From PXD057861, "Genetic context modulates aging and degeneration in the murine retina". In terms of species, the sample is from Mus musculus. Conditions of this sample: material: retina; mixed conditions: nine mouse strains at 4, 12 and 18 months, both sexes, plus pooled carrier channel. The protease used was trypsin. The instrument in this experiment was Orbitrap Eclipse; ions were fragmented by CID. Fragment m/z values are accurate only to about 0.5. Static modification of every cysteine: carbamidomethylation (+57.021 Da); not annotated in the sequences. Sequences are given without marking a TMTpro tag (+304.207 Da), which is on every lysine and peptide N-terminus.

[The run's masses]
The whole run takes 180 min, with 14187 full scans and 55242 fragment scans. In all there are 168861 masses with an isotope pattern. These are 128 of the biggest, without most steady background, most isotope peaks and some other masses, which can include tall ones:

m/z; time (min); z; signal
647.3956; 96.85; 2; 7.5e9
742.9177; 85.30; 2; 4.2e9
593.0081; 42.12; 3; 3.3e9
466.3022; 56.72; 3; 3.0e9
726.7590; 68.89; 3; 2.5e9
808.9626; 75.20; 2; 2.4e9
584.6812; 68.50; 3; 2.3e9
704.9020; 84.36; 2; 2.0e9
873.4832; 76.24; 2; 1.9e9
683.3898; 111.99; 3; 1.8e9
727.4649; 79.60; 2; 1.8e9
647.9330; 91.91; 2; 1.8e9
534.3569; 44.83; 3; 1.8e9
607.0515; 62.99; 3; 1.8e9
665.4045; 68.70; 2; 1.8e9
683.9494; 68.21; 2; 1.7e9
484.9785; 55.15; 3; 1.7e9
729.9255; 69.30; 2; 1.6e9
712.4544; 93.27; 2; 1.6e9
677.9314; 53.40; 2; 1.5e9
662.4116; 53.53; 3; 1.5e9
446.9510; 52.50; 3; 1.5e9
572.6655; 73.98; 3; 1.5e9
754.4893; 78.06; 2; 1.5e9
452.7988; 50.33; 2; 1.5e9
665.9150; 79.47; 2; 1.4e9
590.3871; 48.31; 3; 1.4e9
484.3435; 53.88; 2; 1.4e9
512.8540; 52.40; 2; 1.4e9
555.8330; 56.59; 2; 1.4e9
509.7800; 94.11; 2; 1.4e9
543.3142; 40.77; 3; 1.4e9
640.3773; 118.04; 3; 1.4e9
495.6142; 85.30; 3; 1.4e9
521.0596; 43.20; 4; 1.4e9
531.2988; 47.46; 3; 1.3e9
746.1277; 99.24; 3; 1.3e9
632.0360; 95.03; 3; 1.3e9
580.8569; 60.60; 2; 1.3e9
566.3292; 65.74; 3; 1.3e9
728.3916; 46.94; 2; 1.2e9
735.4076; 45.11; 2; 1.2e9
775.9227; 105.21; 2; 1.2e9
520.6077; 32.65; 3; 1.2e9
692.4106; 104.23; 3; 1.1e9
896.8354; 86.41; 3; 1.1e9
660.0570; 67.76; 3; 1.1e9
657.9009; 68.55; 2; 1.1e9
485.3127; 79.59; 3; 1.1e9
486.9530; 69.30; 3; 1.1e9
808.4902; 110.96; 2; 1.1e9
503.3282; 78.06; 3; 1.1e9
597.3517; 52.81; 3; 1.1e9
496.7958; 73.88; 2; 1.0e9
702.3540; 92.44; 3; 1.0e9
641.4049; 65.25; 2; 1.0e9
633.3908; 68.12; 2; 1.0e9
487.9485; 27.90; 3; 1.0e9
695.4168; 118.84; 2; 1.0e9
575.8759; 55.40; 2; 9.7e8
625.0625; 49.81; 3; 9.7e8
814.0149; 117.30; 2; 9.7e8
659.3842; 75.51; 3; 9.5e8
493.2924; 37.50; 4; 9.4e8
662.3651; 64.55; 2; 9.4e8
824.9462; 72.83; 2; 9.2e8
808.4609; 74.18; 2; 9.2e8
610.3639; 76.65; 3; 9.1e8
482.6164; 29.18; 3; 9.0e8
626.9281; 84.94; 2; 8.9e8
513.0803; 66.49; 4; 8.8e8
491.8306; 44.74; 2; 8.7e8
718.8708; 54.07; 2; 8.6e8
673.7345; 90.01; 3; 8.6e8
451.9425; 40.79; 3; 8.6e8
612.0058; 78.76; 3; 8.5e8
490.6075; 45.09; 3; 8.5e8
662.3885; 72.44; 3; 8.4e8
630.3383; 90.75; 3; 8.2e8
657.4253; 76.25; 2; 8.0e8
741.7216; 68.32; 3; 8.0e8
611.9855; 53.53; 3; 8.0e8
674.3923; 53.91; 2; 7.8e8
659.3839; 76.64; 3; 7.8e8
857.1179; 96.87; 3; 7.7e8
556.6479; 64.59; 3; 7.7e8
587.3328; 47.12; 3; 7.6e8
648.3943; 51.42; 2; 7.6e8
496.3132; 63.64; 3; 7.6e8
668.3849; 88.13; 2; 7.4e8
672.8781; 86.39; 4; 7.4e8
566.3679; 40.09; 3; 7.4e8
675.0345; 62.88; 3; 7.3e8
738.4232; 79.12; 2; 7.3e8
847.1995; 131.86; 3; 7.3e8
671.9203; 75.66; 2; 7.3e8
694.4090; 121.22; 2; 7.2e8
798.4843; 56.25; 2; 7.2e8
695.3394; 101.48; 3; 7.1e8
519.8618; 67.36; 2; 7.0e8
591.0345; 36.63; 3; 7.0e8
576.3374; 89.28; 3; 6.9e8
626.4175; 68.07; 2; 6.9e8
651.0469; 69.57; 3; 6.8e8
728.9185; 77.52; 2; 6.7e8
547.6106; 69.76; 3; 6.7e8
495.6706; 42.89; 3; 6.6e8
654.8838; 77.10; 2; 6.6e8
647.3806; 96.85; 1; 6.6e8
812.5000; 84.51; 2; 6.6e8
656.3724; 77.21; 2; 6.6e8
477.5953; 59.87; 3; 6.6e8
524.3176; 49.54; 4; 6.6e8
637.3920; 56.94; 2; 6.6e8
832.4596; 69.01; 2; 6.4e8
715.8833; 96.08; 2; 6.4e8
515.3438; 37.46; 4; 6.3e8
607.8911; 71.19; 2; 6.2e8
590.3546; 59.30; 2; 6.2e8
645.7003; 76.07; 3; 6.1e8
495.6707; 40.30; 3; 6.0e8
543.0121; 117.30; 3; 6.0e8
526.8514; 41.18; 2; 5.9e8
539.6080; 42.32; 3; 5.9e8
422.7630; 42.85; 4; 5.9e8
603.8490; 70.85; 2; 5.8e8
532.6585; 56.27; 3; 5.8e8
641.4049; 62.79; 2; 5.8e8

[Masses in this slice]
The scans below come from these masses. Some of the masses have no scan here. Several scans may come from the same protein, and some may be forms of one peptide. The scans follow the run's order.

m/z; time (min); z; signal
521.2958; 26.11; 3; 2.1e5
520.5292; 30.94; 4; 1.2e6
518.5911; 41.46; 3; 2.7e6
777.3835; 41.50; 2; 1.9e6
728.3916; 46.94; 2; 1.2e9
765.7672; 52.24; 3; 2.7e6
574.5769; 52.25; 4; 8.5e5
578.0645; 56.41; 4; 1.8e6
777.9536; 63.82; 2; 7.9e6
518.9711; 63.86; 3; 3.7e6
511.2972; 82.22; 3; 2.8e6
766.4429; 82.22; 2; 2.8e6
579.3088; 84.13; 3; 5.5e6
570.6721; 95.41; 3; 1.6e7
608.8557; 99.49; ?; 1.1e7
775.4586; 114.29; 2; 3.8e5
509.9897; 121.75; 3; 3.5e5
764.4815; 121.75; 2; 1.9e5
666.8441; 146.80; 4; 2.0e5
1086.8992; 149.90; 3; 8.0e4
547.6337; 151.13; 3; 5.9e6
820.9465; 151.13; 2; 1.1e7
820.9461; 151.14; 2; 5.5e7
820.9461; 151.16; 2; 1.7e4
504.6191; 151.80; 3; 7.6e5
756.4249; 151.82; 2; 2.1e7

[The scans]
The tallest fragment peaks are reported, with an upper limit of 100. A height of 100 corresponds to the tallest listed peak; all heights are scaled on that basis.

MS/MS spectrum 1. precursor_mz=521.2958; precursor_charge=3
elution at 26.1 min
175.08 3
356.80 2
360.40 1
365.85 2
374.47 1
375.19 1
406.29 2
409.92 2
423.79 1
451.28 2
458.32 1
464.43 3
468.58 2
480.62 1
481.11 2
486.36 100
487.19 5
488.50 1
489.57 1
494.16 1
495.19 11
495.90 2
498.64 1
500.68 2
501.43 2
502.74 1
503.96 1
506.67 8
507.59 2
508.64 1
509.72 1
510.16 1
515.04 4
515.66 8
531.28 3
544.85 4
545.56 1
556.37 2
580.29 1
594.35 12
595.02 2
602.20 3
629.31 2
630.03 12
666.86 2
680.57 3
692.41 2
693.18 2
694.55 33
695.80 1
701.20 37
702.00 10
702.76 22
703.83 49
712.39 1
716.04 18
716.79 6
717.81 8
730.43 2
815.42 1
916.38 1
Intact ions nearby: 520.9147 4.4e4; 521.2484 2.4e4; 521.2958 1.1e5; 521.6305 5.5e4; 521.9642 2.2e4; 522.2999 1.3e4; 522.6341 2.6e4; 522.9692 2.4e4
Interpretation: RGQTVNAGVAER
Match confidence: 99%
Alternatives: none in contention
Source protein: Menin (Men1, O88559)
Matched peaks: 175.08 -> y1 | 531.28 -> y5 | 544.85 -> b8^2+ | 594.35 -> b9^2+ | 602.20 -> y6 | 630.03 -> b10^2+ | 694.55 -> b11^2+ | 716.04 -> y7 | 730.43 -> b4-NH3

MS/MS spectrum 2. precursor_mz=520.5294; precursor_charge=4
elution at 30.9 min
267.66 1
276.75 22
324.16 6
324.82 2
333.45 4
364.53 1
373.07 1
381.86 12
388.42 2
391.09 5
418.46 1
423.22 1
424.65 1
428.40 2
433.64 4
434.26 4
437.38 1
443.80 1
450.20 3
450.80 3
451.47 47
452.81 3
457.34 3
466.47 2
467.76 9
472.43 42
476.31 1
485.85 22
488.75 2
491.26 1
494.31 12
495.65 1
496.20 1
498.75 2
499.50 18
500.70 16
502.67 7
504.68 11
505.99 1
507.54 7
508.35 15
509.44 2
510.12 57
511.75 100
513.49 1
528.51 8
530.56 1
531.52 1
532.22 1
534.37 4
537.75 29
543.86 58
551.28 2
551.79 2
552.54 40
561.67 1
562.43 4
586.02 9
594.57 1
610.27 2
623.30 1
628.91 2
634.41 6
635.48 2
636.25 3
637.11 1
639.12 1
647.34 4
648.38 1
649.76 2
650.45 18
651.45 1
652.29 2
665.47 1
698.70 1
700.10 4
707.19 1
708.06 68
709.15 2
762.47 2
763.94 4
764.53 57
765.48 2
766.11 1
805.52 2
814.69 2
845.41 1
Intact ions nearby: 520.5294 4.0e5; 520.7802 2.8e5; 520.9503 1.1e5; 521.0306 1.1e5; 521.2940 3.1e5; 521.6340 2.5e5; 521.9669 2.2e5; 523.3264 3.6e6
Interpretation: GHREEEQEDLTK
Match confidence: 90%
Alternatives: none in contention
Source protein: SWI/SNF complex subunit SMARCC2 (Smarcc2, Q6PDG5)
Matched peaks: 276.75 -> y2^2+ | 451.47 -> y1 | 472.43 -> b9^3+ | 499.50 -> b2 | 510.12 -> b10^3+ | 543.86 -> b11^3+ | 552.54 -> y2 | 586.02 -> b7^2+ | 650.45 -> b8^2+ | 708.06 -> b9^2+ | 764.53 -> b10^2+

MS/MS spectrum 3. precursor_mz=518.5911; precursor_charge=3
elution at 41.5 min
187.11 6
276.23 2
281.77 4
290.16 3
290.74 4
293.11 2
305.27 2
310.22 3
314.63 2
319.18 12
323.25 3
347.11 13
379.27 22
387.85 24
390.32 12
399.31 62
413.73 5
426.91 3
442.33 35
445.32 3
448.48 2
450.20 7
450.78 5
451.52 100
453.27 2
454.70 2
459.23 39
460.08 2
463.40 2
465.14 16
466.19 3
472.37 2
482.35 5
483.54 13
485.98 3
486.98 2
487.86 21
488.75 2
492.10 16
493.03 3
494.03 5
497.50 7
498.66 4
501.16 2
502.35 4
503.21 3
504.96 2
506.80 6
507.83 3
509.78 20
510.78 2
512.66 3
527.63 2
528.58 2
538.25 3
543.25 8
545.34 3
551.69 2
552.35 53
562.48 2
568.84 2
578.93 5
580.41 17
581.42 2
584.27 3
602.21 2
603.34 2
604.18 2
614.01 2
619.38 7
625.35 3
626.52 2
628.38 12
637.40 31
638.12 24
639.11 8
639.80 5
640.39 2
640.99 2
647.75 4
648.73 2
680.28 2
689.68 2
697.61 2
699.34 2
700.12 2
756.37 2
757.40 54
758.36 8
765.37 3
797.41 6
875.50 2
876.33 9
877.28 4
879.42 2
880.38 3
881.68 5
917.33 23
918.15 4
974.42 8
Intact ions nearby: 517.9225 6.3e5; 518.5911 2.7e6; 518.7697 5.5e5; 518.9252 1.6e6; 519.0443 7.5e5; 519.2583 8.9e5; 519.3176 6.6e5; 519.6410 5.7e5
Interpretation: CYECGEK
Match confidence: 99%
Alternatives: none in contention
Source protein: Serine/arginine-rich splicing factor 7 (Srsf7, Q8BL97)
Matched peaks: 319.18 -> y3^2+ | 379.27 -> b3^2+ | 390.32 -> y4-H2O^2+ | 399.31 -> y4^2+ | 451.52 -> y1 | 459.23 -> b4^2+ | 465.14 -> b1 | 466.19 -> b1 13C | 487.86 -> b5^2+ | 545.34 -> y6^2+ | 552.35 -> b6^2+ | 580.41 -> y2 | 581.42 -> y2 13C | 619.38 -> y3-H2O | 628.38 -> b2 | 637.40 -> y3 | 757.40 -> b3 | 758.36 -> b3 13C | 797.41 -> y4 | 917.33 -> b4 | 918.15 -> b4 13C | 974.42 -> b5

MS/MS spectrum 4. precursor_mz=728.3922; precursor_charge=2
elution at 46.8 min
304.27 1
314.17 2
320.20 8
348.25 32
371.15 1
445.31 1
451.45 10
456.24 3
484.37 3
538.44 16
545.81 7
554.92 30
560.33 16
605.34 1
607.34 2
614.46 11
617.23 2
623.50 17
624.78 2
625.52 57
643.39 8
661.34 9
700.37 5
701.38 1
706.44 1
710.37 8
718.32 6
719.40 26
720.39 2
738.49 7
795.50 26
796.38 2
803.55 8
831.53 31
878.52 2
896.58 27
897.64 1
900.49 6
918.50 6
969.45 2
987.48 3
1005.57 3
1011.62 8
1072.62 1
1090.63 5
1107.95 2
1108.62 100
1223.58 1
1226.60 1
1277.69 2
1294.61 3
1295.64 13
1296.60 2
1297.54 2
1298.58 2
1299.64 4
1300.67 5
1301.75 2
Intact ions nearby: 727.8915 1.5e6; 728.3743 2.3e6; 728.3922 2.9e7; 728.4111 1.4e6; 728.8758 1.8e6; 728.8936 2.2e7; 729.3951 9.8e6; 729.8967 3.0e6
Interpretation: unidentified

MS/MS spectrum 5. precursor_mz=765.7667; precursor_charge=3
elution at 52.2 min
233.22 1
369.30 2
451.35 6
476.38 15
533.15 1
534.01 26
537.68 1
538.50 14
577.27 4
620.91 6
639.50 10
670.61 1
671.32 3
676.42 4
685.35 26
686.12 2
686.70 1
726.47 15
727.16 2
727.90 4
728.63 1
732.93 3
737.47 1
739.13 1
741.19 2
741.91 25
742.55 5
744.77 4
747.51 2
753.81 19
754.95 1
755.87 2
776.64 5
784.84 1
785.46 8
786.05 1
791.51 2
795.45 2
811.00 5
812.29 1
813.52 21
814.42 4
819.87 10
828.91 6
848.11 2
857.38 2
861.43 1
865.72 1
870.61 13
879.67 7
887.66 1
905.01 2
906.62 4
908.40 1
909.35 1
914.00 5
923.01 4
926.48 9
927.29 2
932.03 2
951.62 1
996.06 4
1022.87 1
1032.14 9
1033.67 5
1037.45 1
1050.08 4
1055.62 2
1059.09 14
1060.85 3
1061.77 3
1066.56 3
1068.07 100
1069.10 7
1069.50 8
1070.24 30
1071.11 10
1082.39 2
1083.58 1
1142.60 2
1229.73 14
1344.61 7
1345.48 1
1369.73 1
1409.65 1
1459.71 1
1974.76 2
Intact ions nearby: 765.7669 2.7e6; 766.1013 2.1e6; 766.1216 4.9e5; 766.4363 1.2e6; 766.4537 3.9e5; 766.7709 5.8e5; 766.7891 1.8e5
Interpretation: KVDDSSELSSTSK
Match confidence: 99%
Alternatives: none in contention
Source protein: Medium-wave-sensitive opsin 1 (Opn1mw, O35599)
Matched peaks: 451.35 -> y1 | 476.38 -> b3^2+ | 534.01 -> b4^2+ | 538.50 -> y2 | 577.27 -> b5^2+ | 620.91 -> b6^2+ | 639.50 -> y3 | 676.42 -> b7-H2O^2+ | 685.35 -> b7^2+ | 726.47 -> y4 | 732.93 -> b8-H2O^2+ | 741.91 -> b8^2+ | 776.64 -> b9-H2O^2+ | 785.46 -> b9^2+ | 795.45 -> y5-H2O | 813.52 -> y5 | 814.42 -> y5 13C | 819.87 -> b10-H2O^2+ | 828.91 -> b10^2+ | 870.61 -> b11-H2O^2+ | 879.67 -> b11^2+ | 914.00 -> b12-H2O^2+ | 923.01 -> b12^2+ | 926.48 -> y6 | 927.29 -> y6 13C | 951.62 -> b3 | 1055.62 -> y7 | 1066.56 -> b4 | 1229.73 -> y9 | 1344.61 -> y10 | 1345.48 -> y10 13C | 1459.71 -> y11

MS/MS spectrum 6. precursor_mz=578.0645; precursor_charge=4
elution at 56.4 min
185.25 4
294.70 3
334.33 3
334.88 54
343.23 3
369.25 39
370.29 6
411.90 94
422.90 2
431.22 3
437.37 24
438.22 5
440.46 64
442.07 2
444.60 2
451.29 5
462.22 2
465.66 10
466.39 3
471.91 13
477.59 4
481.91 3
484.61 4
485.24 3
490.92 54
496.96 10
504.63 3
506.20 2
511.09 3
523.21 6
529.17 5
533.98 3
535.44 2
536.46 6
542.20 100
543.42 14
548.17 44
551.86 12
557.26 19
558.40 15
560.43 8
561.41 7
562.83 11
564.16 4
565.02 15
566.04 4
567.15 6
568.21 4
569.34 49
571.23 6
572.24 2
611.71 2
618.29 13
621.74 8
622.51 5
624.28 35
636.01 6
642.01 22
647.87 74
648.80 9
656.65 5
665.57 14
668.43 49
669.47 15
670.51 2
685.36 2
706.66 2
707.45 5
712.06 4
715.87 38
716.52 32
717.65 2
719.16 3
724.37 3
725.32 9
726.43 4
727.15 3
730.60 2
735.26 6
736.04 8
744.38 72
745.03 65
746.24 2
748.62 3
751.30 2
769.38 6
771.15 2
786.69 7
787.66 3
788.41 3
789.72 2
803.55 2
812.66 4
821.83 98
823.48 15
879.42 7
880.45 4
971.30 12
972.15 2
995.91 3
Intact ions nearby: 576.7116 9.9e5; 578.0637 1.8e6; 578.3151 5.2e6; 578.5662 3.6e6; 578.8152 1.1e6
Interpretation: IVAERPGTNSTGPGPMAPPR
Match confidence: 99%
Alternatives: none in contention
Source protein: Transcription intermediary factor 1-beta (Trim28, Q62318)
Matched peaks: 334.88 -> y6^2+ | 369.25 -> y3 | 370.29 -> y3 13C | 411.90 -> y8^2+ | 437.37 -> b5^2+ | 440.46 -> y4 | 490.92 -> y10^2+ | 560.43 -> a3 | 565.02 -> b8^2+ | 642.01 -> y13^2+ | 665.57 -> b10^2+ | 668.43 -> y6 | 669.47 -> y6 13C | 715.87 -> b11^2+ | 725.32 -> y7 | 726.43 -> y7 13C | 744.38 -> b12^2+ | 821.83 -> b14^2+ | 879.42 -> y9 | 880.45 -> y9 13C | 971.30 -> b17^2+

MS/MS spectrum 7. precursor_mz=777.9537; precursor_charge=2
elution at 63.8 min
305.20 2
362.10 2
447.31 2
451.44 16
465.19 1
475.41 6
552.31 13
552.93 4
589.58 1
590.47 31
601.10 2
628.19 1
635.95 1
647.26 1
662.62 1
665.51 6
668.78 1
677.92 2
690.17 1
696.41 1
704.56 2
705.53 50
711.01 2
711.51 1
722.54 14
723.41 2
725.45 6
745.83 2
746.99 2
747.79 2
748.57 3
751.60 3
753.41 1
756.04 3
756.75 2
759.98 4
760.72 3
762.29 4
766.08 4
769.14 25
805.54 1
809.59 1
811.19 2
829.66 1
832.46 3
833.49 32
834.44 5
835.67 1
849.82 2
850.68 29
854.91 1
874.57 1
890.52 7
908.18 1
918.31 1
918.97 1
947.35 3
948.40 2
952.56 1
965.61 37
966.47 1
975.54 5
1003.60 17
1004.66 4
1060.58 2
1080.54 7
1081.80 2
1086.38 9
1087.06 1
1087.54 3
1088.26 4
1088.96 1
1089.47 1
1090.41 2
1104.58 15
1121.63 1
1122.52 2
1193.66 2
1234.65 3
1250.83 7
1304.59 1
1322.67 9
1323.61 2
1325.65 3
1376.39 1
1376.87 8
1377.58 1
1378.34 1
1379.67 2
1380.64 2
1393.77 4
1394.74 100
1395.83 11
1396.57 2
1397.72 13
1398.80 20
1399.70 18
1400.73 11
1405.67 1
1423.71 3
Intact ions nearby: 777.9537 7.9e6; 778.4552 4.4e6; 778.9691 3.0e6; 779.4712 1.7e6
Interpretation: GLDDQGLTK
Match confidence: 99%
Alternatives: none in contention
Source protein: Polypyrimidine tract-binding protein 2 (Ptbp2, Q91Z31)
Matched peaks: 447.31 -> a2 | 451.44 -> y1 | 475.41 -> b2 | 552.31 -> y2 | 590.47 -> b3 | 665.51 -> y3 | 704.56 -> y4-H2O | 705.53 -> b4 | 722.54 -> y4 | 723.41 -> y4 13C | 769.14 -> p-H2O^2+ | 832.46 -> y5-H2O | 833.49 -> b5 | 834.44 -> b5 13C | 850.68 -> y5 | 890.52 -> b6 | 965.61 -> y6 | 966.47 -> y6 13C | 975.54 -> a7 | 1003.60 -> b7 | 1004.66 -> b7 13C | 1080.54 -> y7 | 1104.58 -> b8 | 1193.66 -> y8

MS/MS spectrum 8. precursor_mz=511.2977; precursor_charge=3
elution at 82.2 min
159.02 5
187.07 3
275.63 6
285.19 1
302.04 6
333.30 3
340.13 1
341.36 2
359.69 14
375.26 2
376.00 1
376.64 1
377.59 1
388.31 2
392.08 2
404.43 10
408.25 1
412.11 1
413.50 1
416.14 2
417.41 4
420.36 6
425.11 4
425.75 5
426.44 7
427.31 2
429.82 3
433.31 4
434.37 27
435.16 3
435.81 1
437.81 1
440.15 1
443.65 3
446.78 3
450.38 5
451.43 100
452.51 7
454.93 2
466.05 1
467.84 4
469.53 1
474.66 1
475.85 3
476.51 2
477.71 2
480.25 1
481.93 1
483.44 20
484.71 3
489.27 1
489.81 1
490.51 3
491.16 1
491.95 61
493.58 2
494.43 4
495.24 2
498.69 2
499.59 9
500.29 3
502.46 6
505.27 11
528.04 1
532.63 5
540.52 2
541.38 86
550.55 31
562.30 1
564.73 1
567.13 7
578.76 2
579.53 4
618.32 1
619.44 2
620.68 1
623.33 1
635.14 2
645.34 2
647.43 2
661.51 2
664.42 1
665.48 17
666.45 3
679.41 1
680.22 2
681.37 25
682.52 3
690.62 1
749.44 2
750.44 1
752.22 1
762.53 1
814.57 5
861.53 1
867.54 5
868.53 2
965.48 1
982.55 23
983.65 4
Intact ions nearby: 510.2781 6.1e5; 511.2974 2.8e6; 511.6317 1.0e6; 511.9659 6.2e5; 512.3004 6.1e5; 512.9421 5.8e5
Interpretation: VYNWDVK
Match confidence: 99%
Alternatives: none in contention
Source protein: Prefoldin subunit 3 (Vbp1, P61759)
Matched peaks: 159.02 -> imm W | 404.43 -> b1 | 426.44 -> y4^2+ | 434.37 -> b4^2+ or y1-NH3 | 451.43 -> y1 | 452.51 -> y1 13C | 483.44 -> y5^2+ | 491.95 -> b5^2+ | 505.27 -> p-H2O^3+ | 541.38 -> b6^2+ | 550.55 -> y2 | 647.43 -> y3-H2O | 665.48 -> y3 | 666.45 -> y3 13C | 681.37 -> b3 | 682.52 -> b3 13C | 867.54 -> b4 | 868.53 -> b4 13C | 982.55 -> b5 | 983.65 -> b5 13C

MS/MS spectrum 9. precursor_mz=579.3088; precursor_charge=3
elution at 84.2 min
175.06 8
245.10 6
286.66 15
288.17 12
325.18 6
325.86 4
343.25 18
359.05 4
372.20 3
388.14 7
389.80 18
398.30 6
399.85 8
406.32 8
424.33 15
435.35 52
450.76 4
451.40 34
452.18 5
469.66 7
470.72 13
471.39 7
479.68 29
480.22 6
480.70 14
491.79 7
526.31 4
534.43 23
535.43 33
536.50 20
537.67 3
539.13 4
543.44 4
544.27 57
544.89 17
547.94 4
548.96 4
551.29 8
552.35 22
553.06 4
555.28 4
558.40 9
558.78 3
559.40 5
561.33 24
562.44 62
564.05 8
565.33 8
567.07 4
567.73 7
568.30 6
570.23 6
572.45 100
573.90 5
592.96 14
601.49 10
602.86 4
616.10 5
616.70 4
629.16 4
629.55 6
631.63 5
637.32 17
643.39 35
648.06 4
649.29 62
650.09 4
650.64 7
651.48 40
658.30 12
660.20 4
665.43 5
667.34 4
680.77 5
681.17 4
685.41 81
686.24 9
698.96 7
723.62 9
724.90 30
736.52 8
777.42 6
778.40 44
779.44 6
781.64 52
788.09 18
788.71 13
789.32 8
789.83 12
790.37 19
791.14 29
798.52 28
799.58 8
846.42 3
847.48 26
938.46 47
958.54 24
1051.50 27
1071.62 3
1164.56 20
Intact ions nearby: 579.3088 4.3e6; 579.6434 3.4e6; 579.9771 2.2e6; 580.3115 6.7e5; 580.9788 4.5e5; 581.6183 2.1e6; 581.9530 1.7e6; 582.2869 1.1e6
Interpretation: TQDECILHFLR
Match confidence: 99%
Alternatives: none in contention
Source protein: SWI/SNF complex subunit SMARCC2 (Smarcc2, Q6PDG5) (or a close relative)
Matched peaks: 175.06 -> y1 | 286.66 -> y4^2+ | 288.17 -> y2 | 343.25 -> y5^2+ | 389.80 -> b4^2+ | 399.85 -> y6^2+ | 406.32 -> b1 | 435.35 -> y3 | 479.68 -> y7^2+ | 526.31 -> b6^2+ | 534.43 -> b2 | 535.43 -> y8-H2O^2+ | 544.27 -> y8^2+ | 555.28 -> y4-NH3 | 572.45 -> y4 | 592.96 -> y9-H2O^2+ | 649.29 -> b3 | 651.48 -> b8^2+ | 685.41 -> y5 | 686.24 -> y5 13C | 724.90 -> b9^2+ | 778.40 -> b4 | 779.44 -> b4 13C | 781.64 -> b10^2+ | 798.52 -> y6 | 799.58 -> y6 13C | 938.46 -> b5 | 958.54 -> y7 | 1051.50 -> b6 | 1164.56 -> b7

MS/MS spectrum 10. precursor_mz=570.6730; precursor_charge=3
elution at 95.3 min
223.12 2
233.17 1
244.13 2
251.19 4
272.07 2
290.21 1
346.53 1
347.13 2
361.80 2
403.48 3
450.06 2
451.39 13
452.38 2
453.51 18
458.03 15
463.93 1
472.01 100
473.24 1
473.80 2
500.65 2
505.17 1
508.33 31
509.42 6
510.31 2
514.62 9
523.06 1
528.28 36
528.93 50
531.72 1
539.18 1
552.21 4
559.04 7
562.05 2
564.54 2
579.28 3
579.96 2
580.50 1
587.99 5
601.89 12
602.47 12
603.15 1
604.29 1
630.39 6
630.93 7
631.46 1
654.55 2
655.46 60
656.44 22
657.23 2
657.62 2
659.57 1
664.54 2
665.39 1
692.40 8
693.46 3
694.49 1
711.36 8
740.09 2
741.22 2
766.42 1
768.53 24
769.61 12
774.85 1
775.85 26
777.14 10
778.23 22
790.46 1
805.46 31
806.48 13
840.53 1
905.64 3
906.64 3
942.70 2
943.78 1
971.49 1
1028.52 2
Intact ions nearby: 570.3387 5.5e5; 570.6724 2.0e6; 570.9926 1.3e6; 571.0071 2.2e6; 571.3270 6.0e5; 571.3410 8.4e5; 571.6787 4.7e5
Interpretation: NCILHLFGK
Match confidence: 99%
Alternatives: none in contention
Source protein: Medium-wave-sensitive opsin 1 (Opn1mw, O35599)
Matched peaks: 403.48 -> b4^2+ | 451.39 -> y1 | 452.38 -> y1 13C | 453.51 -> y5^2+ | 472.01 -> b5^2+ | 508.33 -> y2 | 509.42 -> y2 13C | 528.28 -> b6^2+ | 579.28 -> b2 | 601.89 -> b7^2+ | 630.39 -> b8^2+ | 655.46 -> y3 | 656.44 -> y3 13C | 692.40 -> b3 | 693.46 -> b3 13C | 768.53 -> y4 | 769.61 -> y4 13C | 805.46 -> b4 | 806.48 -> b4 13C | 905.64 -> y5 | 906.64 -> y5 13C

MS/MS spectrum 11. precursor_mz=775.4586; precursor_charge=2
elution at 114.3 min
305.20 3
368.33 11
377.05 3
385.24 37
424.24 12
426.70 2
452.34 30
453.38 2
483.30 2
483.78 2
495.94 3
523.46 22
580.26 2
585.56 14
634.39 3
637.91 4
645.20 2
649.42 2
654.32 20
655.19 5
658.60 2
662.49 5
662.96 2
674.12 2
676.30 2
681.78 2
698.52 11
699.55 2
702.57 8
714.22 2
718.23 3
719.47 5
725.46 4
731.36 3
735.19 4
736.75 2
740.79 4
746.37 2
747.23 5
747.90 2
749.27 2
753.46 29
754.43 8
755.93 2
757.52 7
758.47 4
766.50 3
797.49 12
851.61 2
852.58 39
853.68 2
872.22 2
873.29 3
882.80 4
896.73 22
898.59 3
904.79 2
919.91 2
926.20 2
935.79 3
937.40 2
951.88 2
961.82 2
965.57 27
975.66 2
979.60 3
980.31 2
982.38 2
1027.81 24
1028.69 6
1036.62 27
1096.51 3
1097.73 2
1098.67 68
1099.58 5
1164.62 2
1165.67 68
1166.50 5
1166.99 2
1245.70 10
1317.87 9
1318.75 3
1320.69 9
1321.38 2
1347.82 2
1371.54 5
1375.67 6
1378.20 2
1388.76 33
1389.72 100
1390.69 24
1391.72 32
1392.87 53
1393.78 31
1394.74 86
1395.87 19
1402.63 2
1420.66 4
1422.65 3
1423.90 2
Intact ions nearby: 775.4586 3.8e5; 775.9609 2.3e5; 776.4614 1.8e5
Interpretation: FAMVVIAEPLR
Match confidence: 99%
Alternatives: none in contention
Source protein: Plexin-B2 (Plxnb2, B2RXS4)
Matched peaks: 368.33 -> y3-NH3 | 385.24 -> y3 | 424.24 -> a1 | 452.34 -> b1 | 453.38 -> b1 13C | 523.46 -> b2 | 585.56 -> y5 | 654.32 -> b3 | 655.19 -> b3 13C | 698.52 -> y6 | 699.55 -> y6 13C | 725.46 -> a4 | 753.46 -> b4 | 754.43 -> b4 13C | 766.50 -> p-H2O^2+ | 797.49 -> y7 | 852.58 -> b5 | 853.68 -> b5 13C | 896.73 -> y8 | 965.57 -> b6 | 1027.81 -> y9 | 1028.69 -> y9 13C | 1036.62 -> b7 | 1098.67 -> y10 | 1099.58 -> y10 13C | 1165.67 -> b8 | 1166.50 -> b8 13C | 1245.70 -> b9-NH3

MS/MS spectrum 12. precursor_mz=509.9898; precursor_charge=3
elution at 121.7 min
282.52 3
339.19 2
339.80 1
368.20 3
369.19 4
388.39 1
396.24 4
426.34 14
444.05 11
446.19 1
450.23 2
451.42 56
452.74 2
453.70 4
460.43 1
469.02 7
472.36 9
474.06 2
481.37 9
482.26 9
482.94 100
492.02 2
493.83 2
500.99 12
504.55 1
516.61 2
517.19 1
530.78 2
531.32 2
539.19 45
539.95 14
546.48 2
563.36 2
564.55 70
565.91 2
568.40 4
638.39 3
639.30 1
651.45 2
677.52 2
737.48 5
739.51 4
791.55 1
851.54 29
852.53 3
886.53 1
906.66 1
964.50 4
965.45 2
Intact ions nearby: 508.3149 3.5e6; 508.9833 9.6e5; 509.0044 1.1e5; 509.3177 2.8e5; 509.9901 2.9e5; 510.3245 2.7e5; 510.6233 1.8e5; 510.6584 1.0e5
Interpretation: FWVNILK
Match confidence: 99%
Alternatives: none in contention
Source protein: Plexin-B2 (Plxnb2, B2RXS4) (or a close relative)
Matched peaks: 396.24 -> y4^2+ | 426.34 -> b4^2+ | 451.42 -> y1 | 474.06 -> b5-H2O^2+ | 482.94 -> b5^2+ | 539.19 -> y6^2+ or b6^2+ | 564.55 -> y2 | 638.39 -> b2 | 639.30 -> b2 13C | 737.48 -> b3 | 791.55 -> y4 | 851.54 -> b4 | 852.53 -> b4 13C | 964.50 -> b5 | 965.45 -> b5 13C

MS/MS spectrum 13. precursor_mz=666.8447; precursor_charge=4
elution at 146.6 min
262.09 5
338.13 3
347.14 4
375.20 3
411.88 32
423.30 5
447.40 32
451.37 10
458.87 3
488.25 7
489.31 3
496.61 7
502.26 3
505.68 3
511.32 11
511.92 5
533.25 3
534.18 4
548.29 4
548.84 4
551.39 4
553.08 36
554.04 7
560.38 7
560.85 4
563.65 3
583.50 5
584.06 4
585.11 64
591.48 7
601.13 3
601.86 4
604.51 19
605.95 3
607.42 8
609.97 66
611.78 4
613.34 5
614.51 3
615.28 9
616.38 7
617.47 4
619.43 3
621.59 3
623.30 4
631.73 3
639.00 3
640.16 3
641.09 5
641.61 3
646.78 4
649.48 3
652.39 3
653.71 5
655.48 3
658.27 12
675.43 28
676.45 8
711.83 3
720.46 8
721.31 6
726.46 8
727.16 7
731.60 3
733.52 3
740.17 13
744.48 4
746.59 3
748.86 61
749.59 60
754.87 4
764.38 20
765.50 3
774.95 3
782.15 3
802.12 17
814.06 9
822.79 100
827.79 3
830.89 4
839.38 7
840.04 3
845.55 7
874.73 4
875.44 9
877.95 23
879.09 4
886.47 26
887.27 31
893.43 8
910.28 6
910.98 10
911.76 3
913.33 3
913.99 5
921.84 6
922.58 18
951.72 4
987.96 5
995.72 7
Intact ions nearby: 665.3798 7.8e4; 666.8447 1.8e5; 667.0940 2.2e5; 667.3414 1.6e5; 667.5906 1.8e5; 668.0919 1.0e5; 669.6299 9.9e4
Interpretation: EVAAFAQFGSDLDAATQQLLSR plus a sodium ion in place of a proton (+21.982 Da), site not determined
Match confidence: 90%
Alternatives: none in contention
Source protein: ATP synthase F(1) complex subunit alpha, mitochondrial (Atp5f1a, Q03265)
Matched peaks: 411.88 -> b5^2+ | 447.40 -> b6^2+ | 511.32 -> b7^2+ | 585.11 -> b8^2+ | 604.51 -> b3 | 675.43 -> b4 | 676.45 -> b4 13C | 726.46 -> y6-H2O | 740.17 -> y14-H2O^2+ | 744.48 -> y6 | 748.86 -> y14^2+ | 822.79 -> y15^2+ | 845.55 -> y7 | 886.47 -> y16^2+ | 893.43 -> b6

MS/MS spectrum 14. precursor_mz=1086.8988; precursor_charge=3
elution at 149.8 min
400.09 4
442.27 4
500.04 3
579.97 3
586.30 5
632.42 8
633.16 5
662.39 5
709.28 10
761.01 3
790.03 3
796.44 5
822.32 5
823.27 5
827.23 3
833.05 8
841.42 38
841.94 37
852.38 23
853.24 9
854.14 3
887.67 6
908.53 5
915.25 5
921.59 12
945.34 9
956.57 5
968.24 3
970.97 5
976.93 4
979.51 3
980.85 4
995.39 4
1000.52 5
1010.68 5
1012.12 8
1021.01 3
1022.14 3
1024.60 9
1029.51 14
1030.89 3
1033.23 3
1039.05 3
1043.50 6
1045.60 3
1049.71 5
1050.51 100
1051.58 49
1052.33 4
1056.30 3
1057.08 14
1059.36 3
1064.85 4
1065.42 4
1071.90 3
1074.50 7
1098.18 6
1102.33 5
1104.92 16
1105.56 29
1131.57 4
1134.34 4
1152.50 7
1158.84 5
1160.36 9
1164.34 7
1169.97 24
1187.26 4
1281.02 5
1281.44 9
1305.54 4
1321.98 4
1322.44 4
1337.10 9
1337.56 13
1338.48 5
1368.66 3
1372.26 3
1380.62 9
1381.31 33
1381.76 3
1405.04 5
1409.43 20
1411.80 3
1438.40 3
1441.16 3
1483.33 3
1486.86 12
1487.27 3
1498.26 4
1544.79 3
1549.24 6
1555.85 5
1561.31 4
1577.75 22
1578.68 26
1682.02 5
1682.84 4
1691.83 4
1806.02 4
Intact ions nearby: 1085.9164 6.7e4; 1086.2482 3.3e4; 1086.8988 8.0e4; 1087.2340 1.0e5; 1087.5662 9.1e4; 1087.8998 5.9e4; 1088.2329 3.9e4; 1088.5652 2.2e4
Interpretation: FSAVLVEPPPLNLPSAGLSSQELSGPGDGP and a sodium ion in place of a proton (+21.982 Da), position not fixed by the fragments
Match confidence: 40%
Alternatives: none in contention
Source protein: Transcription intermediary factor 1-beta (Trim28, Q62318), if the peptide is right
Matched peaks: 442.27 -> y5 | 586.30 -> y7 | 709.28 -> b4 | 841.42 -> b13^2+ | 921.59 -> b6 | 1050.51 -> b7 | 1051.58 -> b7 13C | 1065.42 -> y11 | 1152.50 -> y12 | 1305.54 -> y14-NH3 | 1322.44 -> y14 | 1337.56 -> b23^2+ | 1380.62 -> b24^2+ | 1409.43 -> b25^2+ | 1577.75 -> y17 | 1578.68 -> y17 13C | 1682.02 -> b13 | 1682.84 -> b13 13C

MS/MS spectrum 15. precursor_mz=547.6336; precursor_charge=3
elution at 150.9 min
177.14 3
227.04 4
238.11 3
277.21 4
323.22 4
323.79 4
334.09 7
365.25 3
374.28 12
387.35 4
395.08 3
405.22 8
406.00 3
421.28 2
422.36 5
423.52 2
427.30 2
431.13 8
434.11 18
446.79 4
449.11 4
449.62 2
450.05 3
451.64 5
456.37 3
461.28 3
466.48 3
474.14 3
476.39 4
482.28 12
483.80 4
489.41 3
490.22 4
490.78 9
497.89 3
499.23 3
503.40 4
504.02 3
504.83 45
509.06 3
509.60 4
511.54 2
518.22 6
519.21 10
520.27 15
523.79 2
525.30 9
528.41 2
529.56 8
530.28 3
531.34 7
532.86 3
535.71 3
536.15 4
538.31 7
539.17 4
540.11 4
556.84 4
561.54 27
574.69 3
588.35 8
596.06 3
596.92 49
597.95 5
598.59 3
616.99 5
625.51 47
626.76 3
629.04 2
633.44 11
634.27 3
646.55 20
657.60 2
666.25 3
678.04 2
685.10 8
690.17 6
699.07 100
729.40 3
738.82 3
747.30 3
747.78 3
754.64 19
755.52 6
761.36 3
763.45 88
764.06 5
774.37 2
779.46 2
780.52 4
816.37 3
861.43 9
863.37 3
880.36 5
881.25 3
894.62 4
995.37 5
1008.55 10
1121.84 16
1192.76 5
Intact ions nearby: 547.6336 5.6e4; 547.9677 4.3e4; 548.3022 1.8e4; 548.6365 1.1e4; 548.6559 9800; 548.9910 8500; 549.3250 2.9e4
Interpretation: EIVTNFLAGFEP
Match confidence: 99%
Alternatives: none in contention
Source protein: ATP synthase F(1) complex subunit alpha, mitochondrial (Atp5f1a, Q03265)
Matched peaks: 374.28 -> y3-H2O or b4^2+ | 431.13 -> y4-H2O or b5^2+ | 434.11 -> b1 | 504.83 -> b6^2+ | 519.21 -> a2 | 520.27 -> y5 | 561.54 -> b7^2+ | 596.92 -> b8^2+ | 625.51 -> b9^2+ | 633.44 -> y6 | 634.27 -> y6 13C | 646.55 -> b3 | 699.07 -> b10^2+ | 754.64 -> b11-H2O^2+ | 763.45 -> b11^2+ | 780.52 -> y7 | 861.43 -> b5 | 1008.55 -> b6 | 1121.84 -> b7 | 1192.76 -> b8

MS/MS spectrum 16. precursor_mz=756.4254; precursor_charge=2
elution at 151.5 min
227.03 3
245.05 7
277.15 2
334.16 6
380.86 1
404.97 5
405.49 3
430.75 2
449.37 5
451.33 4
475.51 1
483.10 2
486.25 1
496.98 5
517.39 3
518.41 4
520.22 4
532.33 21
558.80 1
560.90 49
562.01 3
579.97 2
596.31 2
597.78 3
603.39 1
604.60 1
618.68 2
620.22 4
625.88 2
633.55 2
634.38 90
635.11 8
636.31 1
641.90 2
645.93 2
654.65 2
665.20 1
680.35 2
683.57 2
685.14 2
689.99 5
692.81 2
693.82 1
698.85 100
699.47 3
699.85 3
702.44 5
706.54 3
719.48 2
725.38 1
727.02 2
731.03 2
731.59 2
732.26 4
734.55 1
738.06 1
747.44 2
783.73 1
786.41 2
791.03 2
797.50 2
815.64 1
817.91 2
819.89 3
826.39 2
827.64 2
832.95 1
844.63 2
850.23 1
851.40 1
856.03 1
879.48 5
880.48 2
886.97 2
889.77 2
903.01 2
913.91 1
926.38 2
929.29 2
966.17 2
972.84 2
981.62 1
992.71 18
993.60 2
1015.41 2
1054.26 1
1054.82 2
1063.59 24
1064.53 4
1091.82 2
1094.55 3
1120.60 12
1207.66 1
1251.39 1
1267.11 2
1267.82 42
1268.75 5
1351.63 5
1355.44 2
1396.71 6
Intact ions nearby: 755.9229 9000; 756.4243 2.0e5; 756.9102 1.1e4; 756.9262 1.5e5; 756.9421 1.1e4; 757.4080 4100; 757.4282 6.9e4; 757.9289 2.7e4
Against scan 15, this peptide measures about 129.04 Da lighter. Recurring here: scan 15's y5. Moved by the same mass: that scan's b3 to 517.39 (b2 here), b6 to 879.48 (b5 here), b7 to 992.71 (b6 here), b8 to 1063.59 (b7 here).
Interpretation: IVTNFLAGFEP
Match confidence: 99%
Alternatives: none in contention
Source protein: ATP synthase F(1) complex subunit alpha, mitochondrial (Atp5f1a, Q03265)
Matched peaks: 227.03 -> y2-H2O | 245.05 -> y2 | 517.39 -> b2 | 520.22 -> y5 | 747.44 -> p-H2O^2+ | 879.48 -> b5 | 880.48 -> b5 13C | 992.71 -> b6 | 993.60 -> b6 13C | 1063.59 -> b7 | 1064.53 -> b7 13C | 1094.55 -> y10 | 1120.60 -> b8 | 1267.82 -> b9 | 1268.75 -> b9 13C | 1396.71 -> b10

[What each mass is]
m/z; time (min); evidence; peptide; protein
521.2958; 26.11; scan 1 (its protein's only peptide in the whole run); RGQTVNAGVAER; Men1 (rests on one peptide)
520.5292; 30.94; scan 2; GHREEEQEDLTK; Smarcc2
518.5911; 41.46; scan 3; CYECGEK; Srsf7
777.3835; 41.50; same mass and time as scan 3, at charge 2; CYECGEK; Srsf7
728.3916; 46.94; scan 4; unlabelled; -
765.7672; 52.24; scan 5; KVDDSSELSSTSK; Opn1mw
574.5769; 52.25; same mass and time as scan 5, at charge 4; KVDDSSELSSTSK; Opn1mw
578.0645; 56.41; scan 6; IVAERPGTNSTGPGPMAPPR; Trim28
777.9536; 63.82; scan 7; GLDDQGLTK; Ptbp2
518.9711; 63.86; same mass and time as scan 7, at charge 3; GLDDQGLTK; Ptbp2
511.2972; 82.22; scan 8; VYNWDVK; Vbp1
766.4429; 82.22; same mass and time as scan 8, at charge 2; VYNWDVK; Vbp1
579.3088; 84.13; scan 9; TQDECILHFLR; Smarcc2 (or a close relative)
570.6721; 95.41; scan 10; NCILHLFGK; Opn1mw
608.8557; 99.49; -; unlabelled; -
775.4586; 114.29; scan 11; FAMVVIAEPLR; Plxnb2
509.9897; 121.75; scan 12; FWVNILK; Plxnb2 (or a close relative)
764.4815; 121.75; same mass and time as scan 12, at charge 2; FWVNILK; Plxnb2 (or a close relative)
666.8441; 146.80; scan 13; EVAAFAQFGSDLDAATQQLLSR and a sodium ion in place of a proton (+21.982 Da), position not fixed by the fragments; Atp5f1a
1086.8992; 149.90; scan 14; FSAVLVEPPPLNLPSAGLSSQELSGPGDGP and a sodium ion in place of a proton (+21.982 Da), position not fixed by the fragments (only a guess); Trim28, if the peptide is right
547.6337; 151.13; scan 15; EIVTNFLAGFEP; Atp5f1a
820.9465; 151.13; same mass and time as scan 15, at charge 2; EIVTNFLAGFEP; Atp5f1a
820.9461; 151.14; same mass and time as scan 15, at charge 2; EIVTNFLAGFEP; Atp5f1a
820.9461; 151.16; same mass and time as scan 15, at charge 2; EIVTNFLAGFEP; Atp5f1a
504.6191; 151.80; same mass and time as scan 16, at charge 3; IVTNFLAGFEP; Atp5f1a
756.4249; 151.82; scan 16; IVTNFLAGFEP; Atp5f1a

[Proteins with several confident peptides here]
- Scans 2 and 9: 2 peptides of SWI/SNF complex subunit SMARCC2 (Smarcc2, Q6PDG5). These scans cover residues 330-341 and 631-641 of its 1213 residues. 1 of the peptides could also come from a close relative.
- Scans 5 and 10: 2 peptides of Medium-wave-sensitive opsin 1 (Opn1mw, O35599). These scans cover residues 326-347 of its 359 residues.
- Scans 11 and 12: 2 peptides of Plexin-B2 (Plxnb2, B2RXS4). These scans cover residues 1017-1027 and 1692-1698 of its 1842 residues. 1 of the peptides could also come from a close relative.
- Scans 13, 15 and 16: 3 peptides of ATP synthase F(1) complex subunit alpha, mitochondrial (Atp5f1a, Q03265). These scans cover residues 442-463 and 542-553 of its 553 residues.